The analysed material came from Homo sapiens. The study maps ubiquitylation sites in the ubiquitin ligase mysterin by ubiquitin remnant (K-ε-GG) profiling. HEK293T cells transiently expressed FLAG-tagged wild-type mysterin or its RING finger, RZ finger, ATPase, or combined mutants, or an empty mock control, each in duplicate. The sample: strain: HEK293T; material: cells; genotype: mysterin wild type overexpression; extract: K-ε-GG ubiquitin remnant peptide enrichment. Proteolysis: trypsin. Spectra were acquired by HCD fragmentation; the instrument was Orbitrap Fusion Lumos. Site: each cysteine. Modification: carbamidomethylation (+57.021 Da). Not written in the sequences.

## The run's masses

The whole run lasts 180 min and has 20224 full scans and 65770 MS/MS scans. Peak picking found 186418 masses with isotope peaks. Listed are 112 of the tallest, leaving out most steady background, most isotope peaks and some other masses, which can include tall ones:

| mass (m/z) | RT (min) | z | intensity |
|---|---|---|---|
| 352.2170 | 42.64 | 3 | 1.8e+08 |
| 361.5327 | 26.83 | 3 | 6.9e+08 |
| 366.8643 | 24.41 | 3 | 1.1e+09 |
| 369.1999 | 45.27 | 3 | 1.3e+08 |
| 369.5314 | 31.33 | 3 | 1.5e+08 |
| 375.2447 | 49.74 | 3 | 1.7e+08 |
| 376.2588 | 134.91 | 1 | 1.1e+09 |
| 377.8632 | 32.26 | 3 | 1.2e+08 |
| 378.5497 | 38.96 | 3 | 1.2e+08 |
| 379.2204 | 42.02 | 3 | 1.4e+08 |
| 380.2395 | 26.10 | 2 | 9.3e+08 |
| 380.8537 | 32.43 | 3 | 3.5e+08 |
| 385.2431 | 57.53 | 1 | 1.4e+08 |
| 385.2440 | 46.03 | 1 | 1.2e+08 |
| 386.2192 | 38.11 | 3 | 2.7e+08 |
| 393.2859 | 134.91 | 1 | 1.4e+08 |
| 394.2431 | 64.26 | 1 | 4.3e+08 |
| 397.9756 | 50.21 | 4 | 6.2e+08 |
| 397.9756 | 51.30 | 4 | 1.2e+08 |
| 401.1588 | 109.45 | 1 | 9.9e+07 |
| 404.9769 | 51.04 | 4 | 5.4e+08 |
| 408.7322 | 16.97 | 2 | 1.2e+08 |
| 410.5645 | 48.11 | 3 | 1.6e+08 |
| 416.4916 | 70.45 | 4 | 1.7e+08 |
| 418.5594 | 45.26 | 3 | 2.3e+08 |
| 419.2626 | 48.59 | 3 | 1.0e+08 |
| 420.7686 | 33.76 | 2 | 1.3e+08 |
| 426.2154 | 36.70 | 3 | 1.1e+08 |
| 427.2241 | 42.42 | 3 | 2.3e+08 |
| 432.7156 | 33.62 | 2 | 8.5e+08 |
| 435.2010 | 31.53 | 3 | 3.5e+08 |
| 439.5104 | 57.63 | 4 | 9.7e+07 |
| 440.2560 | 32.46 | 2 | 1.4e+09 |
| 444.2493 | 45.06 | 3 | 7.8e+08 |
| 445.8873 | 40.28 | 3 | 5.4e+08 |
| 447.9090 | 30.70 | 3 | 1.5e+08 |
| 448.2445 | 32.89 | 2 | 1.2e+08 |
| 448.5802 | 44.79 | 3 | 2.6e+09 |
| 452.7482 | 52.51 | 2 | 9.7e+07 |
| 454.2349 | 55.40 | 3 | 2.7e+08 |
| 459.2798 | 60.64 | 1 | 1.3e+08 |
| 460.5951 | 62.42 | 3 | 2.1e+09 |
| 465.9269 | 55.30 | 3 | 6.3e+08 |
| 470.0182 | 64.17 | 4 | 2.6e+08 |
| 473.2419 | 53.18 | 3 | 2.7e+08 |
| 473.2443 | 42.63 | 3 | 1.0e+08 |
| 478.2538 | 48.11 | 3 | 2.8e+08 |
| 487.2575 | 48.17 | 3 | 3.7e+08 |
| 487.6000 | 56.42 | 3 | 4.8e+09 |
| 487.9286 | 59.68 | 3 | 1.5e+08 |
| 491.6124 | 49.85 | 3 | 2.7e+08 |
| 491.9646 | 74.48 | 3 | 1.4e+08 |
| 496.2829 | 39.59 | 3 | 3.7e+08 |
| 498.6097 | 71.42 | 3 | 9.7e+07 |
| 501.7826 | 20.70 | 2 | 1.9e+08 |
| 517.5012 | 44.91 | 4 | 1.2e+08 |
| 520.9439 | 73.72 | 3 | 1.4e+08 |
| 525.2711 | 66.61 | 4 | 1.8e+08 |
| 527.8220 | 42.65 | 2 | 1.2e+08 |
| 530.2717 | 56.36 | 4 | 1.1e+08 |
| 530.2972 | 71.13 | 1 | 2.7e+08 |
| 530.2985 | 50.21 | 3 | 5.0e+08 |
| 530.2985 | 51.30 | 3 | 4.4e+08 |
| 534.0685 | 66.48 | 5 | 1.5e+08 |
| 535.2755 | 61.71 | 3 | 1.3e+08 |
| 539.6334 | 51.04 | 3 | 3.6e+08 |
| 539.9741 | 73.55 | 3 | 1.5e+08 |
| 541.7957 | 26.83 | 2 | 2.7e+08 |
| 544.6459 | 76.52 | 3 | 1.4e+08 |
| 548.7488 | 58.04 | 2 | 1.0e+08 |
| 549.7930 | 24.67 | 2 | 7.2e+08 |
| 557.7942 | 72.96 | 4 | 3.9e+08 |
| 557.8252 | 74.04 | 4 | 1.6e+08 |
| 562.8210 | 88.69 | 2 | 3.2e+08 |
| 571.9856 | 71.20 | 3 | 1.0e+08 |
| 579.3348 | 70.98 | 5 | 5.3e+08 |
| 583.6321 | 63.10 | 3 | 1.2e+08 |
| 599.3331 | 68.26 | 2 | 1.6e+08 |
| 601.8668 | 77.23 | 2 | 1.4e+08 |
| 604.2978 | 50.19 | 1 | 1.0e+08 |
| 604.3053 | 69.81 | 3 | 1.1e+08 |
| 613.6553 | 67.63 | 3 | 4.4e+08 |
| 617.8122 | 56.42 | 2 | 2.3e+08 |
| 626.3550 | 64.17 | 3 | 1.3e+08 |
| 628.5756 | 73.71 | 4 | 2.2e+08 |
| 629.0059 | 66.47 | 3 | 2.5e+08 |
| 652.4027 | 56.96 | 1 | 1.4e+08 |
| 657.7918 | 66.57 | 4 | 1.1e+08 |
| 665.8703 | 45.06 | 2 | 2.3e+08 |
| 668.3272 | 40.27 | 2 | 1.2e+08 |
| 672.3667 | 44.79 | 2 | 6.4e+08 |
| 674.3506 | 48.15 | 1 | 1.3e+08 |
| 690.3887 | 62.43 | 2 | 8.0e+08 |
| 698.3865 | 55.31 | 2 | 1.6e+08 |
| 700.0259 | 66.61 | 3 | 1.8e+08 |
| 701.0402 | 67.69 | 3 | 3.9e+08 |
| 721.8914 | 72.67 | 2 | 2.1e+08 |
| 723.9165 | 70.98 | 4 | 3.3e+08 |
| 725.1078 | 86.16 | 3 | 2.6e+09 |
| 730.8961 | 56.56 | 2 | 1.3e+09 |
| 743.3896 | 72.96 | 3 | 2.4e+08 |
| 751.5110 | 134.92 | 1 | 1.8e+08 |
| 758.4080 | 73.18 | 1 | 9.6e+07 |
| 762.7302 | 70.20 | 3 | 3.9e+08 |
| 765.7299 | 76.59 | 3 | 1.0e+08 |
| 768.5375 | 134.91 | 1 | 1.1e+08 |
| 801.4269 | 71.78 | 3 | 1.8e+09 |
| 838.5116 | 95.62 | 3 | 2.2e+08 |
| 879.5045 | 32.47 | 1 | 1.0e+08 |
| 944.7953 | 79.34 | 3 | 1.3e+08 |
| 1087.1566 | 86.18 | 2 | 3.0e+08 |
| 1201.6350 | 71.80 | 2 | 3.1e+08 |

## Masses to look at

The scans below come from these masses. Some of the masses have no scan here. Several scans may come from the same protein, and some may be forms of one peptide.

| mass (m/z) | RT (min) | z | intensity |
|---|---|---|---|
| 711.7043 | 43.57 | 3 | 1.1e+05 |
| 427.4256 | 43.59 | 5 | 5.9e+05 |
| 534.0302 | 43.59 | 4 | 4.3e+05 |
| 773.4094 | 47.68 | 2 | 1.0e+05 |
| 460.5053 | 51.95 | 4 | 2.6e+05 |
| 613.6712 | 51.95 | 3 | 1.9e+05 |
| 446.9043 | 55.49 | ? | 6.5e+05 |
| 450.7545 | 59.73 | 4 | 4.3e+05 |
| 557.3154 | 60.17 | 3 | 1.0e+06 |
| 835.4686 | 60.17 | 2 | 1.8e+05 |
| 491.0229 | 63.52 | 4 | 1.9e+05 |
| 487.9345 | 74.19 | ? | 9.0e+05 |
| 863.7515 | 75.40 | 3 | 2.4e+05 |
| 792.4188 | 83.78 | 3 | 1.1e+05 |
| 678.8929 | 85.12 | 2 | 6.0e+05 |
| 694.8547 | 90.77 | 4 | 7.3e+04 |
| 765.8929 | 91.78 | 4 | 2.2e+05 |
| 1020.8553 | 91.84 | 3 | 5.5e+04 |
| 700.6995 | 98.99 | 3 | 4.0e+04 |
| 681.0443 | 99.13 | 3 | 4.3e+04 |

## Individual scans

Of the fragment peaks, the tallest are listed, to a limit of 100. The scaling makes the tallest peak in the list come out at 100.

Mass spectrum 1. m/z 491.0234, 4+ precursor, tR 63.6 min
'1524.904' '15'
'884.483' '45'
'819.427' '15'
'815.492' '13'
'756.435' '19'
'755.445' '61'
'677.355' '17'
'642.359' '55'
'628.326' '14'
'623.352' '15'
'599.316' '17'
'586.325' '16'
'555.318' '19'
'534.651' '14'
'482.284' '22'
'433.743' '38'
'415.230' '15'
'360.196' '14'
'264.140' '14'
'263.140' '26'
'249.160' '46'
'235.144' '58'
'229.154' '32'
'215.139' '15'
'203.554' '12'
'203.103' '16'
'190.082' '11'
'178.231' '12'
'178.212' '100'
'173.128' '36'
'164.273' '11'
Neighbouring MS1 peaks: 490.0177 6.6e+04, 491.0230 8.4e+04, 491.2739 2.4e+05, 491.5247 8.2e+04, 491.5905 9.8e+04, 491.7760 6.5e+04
Shortlist:
#1 VYTK[GG]ALSSLELSSHLAK (prob. 0.90)
Marked peaks: [(555.318, "y5"), (642.359, "y6 +S"), (755.445, "y7 +L"), (884.483, "y8 +E"), (586.325, "y11^2+ +SSL"), (263.140, "b2 +VY"), (677.355, "b5 +TK[GG]A"), (433.743, "y8-H2O^2+"), (235.144, "a2"), (415.230, "internal-TK[GG]A")]

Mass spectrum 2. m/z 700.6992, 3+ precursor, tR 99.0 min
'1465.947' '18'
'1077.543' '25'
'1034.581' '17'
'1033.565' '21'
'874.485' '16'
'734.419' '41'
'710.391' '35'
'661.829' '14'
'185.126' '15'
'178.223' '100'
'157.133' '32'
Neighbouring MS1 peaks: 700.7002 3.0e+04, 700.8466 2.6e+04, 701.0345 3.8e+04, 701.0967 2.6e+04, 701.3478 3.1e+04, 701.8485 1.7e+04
Shortlist:
#1 AIFDQLMTFGIEPFK[GG]TK (prob. 0.55)
#2 AIFDQLMTFGIEPFKTK[GG] (prob. 0.05)
Marked peaks for the first candidate: [(734.419, "y5"), (1033.565, "y8 +GIE"), (185.126, "b2 +AI"), (157.133, "a2")]

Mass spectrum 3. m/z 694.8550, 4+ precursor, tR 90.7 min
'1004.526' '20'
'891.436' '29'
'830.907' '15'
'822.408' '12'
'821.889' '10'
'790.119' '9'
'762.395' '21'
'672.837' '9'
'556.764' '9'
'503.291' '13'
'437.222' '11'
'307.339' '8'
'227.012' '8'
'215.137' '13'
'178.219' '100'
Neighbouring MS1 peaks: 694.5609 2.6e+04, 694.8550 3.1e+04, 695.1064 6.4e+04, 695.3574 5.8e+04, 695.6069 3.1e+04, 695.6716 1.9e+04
Shortlist:
#1 FGSQIFIEHVADVDTLLECVNK[GG]K (prob. 0.55)
Marked peaks: [(503.291, "y3 +NK[GG]K"), (762.395, "y5 +CV"), (891.436, "y6 +E"), (1004.526, "y7 +L"), (672.837, "b12^2+"), (437.222, "y6-H2O^2+"), (821.889, "b15-NH3^2+")]

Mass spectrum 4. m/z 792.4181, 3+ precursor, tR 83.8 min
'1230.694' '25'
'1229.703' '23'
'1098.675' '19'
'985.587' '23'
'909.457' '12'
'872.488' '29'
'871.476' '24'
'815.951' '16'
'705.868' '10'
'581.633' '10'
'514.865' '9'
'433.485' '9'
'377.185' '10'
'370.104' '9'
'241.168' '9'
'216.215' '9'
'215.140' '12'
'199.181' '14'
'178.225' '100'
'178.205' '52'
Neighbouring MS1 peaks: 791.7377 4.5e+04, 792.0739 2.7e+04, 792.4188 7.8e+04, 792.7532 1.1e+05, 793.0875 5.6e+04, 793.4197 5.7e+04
Shortlist:
#1 EICTIQSSGGIMLLK[GG]DQVLR (prob. 0.90)
Marked peaks: [(872.488, "y6"), (985.587, "y7 +L"), (1098.675, "y8 +L"), (1229.703, "y9 +M"), (815.951, "y14^2+"), (871.476, "y15-NH3^2+"), (215.140, "a2")]

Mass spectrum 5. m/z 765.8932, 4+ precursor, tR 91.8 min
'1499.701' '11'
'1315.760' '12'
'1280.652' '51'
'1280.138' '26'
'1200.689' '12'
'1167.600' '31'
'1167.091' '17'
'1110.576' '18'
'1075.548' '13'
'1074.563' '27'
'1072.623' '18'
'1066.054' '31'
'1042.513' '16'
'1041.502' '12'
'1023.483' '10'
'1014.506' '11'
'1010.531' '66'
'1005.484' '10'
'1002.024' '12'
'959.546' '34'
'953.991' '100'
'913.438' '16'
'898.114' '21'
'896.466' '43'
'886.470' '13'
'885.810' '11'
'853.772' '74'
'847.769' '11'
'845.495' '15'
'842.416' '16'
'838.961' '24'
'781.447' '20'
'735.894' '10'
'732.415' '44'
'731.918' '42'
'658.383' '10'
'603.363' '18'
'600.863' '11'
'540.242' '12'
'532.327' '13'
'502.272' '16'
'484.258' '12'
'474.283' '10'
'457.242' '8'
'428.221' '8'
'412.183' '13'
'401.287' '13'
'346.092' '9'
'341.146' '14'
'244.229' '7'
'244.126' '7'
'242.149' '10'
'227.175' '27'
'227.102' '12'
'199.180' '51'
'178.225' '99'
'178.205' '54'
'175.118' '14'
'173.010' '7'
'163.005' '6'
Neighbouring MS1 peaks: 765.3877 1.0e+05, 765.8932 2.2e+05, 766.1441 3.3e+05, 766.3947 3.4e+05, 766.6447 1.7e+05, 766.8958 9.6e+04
Shortlist:
#1 LLGSMPENAQIDDDVFDKINK[GG]AMLIR (prob. 0.98)
Marked peaks: [(175.118, "y1 +R"), (401.287, "y3 +LI"), (532.327, "y4 +M"), (603.363, "y5 +A"), (845.495, "y6 +K[GG]"), (959.546, "y7 +N"), (1072.623, "y8 +I"), (600.863, "y9^2+ +K"), (1315.760, "y10 +D"), (658.383, "y10^2+"), (731.918, "y11^2+ +F"), (781.447, "y12^2+ +V"), (838.961, "y13^2+ +D"), (896.466, "y14^2+ +D"), (953.991, "y15^2+ +D"), (1010.531, "y16^2+ +I"), (1074.563, "y17^2+ +Q"), (1167.091, "y19^2+ +NA"), (1280.138, "y21^2+ +PE"), (853.772, "y21^3+"), (227.175, "b2 +LL"), (502.272, "b5 +GSM"), (842.416, "b8 +PEN"), (913.438, "b9 +A"), (1041.502, "b10 +Q"), (1002.024, "y16-NH3^2+"), (1066.054, "y17-NH3^2+"), (484.258, "b5-H2O"), (1023.483, "b10-H2O"), (1042.513, "b19-H2O^2+"), (199.180, "a2"), (227.102, "internal-PE"), (242.149, "internal-QI"), (341.146, "internal-PEN"), (412.183, "internal-PENA"), (540.242, "internal-PENAQ"), (732.415, "y11^2+ iso1"), (1167.600, "y19^2+ iso1")]

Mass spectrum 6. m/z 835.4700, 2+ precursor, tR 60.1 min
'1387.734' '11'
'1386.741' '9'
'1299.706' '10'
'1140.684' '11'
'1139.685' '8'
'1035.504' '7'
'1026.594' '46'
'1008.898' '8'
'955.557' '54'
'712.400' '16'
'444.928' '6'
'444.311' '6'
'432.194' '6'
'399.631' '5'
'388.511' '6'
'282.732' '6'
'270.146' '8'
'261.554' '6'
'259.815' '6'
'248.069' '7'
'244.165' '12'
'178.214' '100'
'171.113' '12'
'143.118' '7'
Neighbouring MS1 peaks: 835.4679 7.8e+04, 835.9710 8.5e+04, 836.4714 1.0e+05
Shortlist:
#1 AVLSCIAPSAK[GG]TLPK (prob. 0.99)
Marked peaks: [(244.165, "y2 +PK"), (955.557, "y8"), (1026.594, "y9 +A"), (1139.685, "y10 +I"), (1299.706, "y11 +C"), (1386.741, "y12 +S"), (171.113, "b2 +AV"), (143.118, "a2"), (248.069, "internal-SC"), (432.194, "internal-SCIA"), (712.400, "internal-PSAK[GG]TL"), (1387.734, "y12 iso1")]

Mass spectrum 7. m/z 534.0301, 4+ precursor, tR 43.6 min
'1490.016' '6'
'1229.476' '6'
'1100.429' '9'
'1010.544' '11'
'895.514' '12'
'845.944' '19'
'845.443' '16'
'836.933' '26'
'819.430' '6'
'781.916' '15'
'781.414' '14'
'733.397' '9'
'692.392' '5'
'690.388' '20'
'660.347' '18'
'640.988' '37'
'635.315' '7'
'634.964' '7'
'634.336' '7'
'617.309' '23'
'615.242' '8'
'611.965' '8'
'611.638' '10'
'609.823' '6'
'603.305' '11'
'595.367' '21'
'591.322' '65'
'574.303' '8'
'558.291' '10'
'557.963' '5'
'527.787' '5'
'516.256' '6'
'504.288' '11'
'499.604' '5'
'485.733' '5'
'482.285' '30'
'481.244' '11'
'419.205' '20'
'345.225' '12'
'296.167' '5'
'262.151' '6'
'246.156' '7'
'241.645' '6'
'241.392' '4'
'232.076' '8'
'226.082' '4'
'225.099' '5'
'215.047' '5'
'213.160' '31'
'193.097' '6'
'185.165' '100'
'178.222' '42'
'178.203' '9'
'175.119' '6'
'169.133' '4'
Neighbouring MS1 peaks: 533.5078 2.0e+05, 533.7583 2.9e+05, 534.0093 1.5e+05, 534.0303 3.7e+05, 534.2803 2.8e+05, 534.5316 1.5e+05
Shortlist:
#1 VIACQK[GG]TAHDSNVLHVAR (prob. 0.99)
Marked peaks: [(175.119, "y1 +R"), (246.156, "y2 +A"), (345.225, "y3 +V"), (482.285, "y4 +H"), (241.645, "y4^2+"), (595.367, "y5 +L"), (895.514, "y8 +SNV"), (1010.544, "y9 +D"), (574.303, "y10^2+ +H"), (609.823, "y11^2+ +A"), (660.347, "y12^2+ +T"), (781.414, "y13^2+ +K[GG]"), (845.443, "y14^2+ +Q"), (617.309, "y15^3+ +C"), (640.988, "y16^3+ +A"), (213.160, "b2 +VI"), (836.933, "y14-NH3^2+"), (185.165, "a2"), (232.076, "internal-AC"), (781.916, "y13^2+ iso1"), (845.944, "y14^2+ iso1")]

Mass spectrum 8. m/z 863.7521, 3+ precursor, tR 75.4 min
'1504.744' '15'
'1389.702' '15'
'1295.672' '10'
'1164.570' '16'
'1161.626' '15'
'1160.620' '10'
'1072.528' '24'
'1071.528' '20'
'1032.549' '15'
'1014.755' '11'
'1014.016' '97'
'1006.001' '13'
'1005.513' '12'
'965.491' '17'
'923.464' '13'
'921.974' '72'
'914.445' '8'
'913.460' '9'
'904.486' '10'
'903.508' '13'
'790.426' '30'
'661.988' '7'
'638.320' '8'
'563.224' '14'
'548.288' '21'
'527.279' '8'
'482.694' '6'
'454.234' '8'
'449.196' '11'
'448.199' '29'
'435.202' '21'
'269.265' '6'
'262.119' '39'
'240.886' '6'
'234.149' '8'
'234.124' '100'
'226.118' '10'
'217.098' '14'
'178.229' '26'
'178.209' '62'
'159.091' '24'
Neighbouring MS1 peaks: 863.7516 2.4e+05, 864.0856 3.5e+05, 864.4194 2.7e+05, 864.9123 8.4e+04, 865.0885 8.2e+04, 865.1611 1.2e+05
Shortlist:
#1 NFWDPSPQLDTQQEIK[GG]LCQK (prob. 0.99)
Marked peaks: [(435.202, "y3 +CQK"), (548.288, "y4 +L"), (790.426, "y5 +K[GG]"), (903.508, "y6 +I"), (1032.549, "y7 +E"), (1160.620, "y8 +Q"), (1504.744, "y11 +DTQ"), (921.974, "y14^2+ +PQL"), (965.491, "y15^2+ +S"), (1014.016, "y16^2+ +P"), (1071.528, "y17^2+ +D"), (1164.570, "y18^2+ +W"), (262.119, "b2 +NF"), (448.199, "b3 +W"), (563.224, "b4 +D"), (913.460, "y14-NH3^2+"), (234.124, "a2"), (226.118, "internal-PQ"), (454.234, "internal-PQLD"), (159.091, "imm W")]

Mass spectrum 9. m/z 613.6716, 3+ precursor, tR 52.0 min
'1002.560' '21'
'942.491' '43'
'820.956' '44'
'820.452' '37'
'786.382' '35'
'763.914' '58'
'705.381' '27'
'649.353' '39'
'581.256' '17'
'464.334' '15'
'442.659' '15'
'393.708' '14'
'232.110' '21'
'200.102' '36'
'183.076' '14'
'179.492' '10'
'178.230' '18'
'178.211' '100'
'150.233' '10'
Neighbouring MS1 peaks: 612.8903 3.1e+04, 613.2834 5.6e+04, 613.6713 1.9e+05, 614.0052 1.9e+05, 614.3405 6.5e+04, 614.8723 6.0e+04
Shortlist:
#1 AQITQK[GG]IGVHAFQQR (prob. 0.90)
Marked peaks: [(649.353, "y5"), (393.708, "y6^2+ +H"), (942.491, "y8 +GV"), (763.914, "y12^2+"), (820.452, "y13^2+ +I"), (200.102, "b2 +AQ"), (183.076, "b2-NH3"), (820.956, "y13^2+ iso1")]

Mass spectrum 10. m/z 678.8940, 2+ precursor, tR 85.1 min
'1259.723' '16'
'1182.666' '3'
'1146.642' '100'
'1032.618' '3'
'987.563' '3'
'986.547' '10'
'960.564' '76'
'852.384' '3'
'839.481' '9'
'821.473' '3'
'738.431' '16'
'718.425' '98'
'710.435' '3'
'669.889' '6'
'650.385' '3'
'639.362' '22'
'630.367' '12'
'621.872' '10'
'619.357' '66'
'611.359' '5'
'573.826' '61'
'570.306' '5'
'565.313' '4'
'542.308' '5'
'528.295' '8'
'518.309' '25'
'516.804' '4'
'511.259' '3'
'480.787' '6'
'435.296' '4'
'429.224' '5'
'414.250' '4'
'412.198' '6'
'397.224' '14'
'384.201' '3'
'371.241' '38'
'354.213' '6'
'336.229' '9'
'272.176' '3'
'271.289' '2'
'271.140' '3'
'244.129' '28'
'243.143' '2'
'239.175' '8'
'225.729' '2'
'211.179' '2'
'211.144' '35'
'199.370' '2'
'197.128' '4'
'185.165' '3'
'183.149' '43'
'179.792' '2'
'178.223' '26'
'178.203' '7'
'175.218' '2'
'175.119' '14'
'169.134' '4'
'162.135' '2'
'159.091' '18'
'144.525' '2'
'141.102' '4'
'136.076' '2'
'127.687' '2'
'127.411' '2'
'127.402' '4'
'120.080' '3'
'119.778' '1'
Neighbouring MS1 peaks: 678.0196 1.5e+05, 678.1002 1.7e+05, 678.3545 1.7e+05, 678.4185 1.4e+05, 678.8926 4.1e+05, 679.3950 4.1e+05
Shortlist: unidentified

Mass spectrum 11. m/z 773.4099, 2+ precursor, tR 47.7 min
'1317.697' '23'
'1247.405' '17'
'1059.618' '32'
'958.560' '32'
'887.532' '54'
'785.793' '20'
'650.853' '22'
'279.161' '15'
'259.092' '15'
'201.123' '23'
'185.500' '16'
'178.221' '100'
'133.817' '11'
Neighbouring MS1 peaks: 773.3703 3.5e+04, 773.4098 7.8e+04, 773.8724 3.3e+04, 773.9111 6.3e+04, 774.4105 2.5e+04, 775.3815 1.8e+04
Shortlist:
#1 EVEETATAK[GG]NVLK (prob. 0.65)
#2 EVEETATAKNVLK[GG] (prob. 0.20)
Marked peaks for the first candidate: [(887.532, "y7"), (958.560, "y8 +A"), (1059.618, "y9 +T"), (1317.697, "y11 +EE"), (650.853, "y11-NH3^2+"), (201.123, "a2"), (259.092, "internal-EE")]

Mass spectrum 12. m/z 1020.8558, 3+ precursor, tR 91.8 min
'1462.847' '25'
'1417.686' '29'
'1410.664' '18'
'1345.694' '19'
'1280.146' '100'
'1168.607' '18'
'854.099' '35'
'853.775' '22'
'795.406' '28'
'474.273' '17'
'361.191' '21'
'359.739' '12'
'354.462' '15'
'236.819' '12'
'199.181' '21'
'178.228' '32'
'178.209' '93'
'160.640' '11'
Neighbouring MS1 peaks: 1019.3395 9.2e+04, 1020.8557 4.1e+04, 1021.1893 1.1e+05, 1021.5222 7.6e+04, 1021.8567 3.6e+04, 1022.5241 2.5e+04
Shortlist:
#1 LLGSMPENAQIDDDVFDKINK[GG]AMLIR (prob. 0.30)
#2 LLGSMPENAQIDDDVFDK[GG]INKAMLIR (prob. 0.30)
Marked peaks for the first candidate: [(1462.847, "y11"), (1280.146, "y21^2+"), (1345.694, "y22^2+ +M"), (1417.686, "y24^2+ +GS"), (199.181, "a2")]

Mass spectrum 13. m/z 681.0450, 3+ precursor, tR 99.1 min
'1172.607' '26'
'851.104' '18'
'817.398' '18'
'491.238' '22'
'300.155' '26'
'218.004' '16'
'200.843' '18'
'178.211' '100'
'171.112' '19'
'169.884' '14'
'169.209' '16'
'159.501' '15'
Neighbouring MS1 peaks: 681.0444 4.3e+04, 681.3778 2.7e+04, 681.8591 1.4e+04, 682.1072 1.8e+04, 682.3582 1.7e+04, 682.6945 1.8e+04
Shortlist:
#1 VAEITELILK[GG]ALENDQK (prob. 0.90)
Marked peaks: [(817.398, "y7"), (1172.607, "y9 +LK[GG]"), (171.112, "b2 +VA"), (300.155, "b3 +E")]

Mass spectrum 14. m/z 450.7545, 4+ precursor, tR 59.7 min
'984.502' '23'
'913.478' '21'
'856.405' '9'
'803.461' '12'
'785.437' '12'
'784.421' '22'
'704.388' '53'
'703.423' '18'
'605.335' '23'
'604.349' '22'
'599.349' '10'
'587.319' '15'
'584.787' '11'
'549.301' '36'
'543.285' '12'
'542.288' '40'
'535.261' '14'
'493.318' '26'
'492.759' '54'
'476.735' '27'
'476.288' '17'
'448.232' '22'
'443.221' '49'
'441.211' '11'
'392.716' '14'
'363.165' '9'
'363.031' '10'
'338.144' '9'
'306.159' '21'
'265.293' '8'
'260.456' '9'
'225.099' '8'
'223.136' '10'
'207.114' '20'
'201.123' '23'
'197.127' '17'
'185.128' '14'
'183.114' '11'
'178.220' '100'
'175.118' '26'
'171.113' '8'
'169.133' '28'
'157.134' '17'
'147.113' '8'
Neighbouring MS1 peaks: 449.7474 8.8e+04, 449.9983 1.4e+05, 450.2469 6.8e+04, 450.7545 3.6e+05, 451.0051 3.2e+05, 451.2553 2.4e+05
Shortlist:
#1 KLAYQVLAEK[GG]VHMR (prob. 0.99)
Marked peaks: [(175.118, "y1 +R"), (306.159, "y2 +M"), (443.221, "y3 +H"), (542.288, "y4 +V"), (784.421, "y5 +K[GG]"), (392.716, "y5^2+"), (913.478, "y6 +E"), (984.502, "y7 +A"), (492.759, "y7^2+"), (549.301, "y8^2+ +L"), (476.288, "b4"), (604.349, "b5 +Q"), (703.423, "b6 +V"), (448.232, "y6-H2O^2+"), (587.319, "b5-NH3"), (157.134, "internal-LA-CO"), (185.128, "internal-LA"), (363.165, "internal-AYQ")]

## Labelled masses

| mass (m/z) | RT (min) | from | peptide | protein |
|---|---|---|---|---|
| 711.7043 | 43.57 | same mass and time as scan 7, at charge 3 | VIACQK[GG]TAHDSNVLHVAR | WDR41 |
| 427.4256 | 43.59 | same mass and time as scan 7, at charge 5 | VIACQK[GG]TAHDSNVLHVAR | WDR41 |
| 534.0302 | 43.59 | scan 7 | VIACQK[GG]TAHDSNVLHVAR | WDR41 |
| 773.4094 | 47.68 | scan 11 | EVEETATAK[GG]NVLK (site uncertain) | NCAPG |
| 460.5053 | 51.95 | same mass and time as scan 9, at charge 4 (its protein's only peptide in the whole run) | AQITQK[GG]IGVHAFQQR | ISG15 (rests on one peptide) |
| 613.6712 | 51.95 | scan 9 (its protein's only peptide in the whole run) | AQITQK[GG]IGVHAFQQR | ISG15 (rests on one peptide) |
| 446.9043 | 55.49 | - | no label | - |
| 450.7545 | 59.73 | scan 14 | KLAYQVLAEK[GG]VHMR | NCAPG |
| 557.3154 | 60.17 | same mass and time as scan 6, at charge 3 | AVLSCIAPSAK[GG]TLPK | NCAPG |
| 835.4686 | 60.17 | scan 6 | AVLSCIAPSAK[GG]TLPK | NCAPG |
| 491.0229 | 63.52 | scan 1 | VYTK[GG]ALSSLELSSHLAK | NCAPG |
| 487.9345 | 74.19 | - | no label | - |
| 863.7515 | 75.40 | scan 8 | NFWDPSPQLDTQQEIK[GG]LCQK | WDR41 |
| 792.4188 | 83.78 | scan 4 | EICTIQSSGGIMLLK[GG]DQVLR | EXOSC9 |
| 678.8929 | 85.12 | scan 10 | no label | - |
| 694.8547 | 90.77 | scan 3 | FGSQIFIEHVADVDTLLECVNK[GG]K (uncertain) | XRCC3, if the peptide is right |
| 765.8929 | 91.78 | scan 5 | LLGSMPENAQIDDDVFDKINK[GG]AMLIR | NCAPG |
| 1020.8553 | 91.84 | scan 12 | LLGSMPENAQIDDDVFDKINK[GG]AMLIR (only a guess) | NCAPG, if the peptide is right |
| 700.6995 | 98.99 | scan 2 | AIFDQLMTFGIEPFK[GG]TK (uncertain) | NCAPG, if the peptide is right |
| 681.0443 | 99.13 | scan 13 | VAEITELILK[GG]ALENDQK | EXOSC9 |

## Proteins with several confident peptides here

- Scans 1, 5, 6, 11 and 14: 5 peptides of Condensin complex subunit 3 (NCAPG, Q9BPX3). These scans cover residues 125-150, 198-212, 226-239, 682-694 and 849-865 of its 1015 residues. Scans 2 and 12 may belong here too.
- Scans 4 and 13: 2 peptides of Exosome complex component RRP45 (EXOSC9, Q06265). These scans cover residues 230-249 and 258-274 of its 439 residues.
- Scans 7 and 8: 2 peptides of WD repeat-containing protein 41 (WDR41, Q9HAD4). These scans cover residues 261-280 and 314-331 of its 459 residues.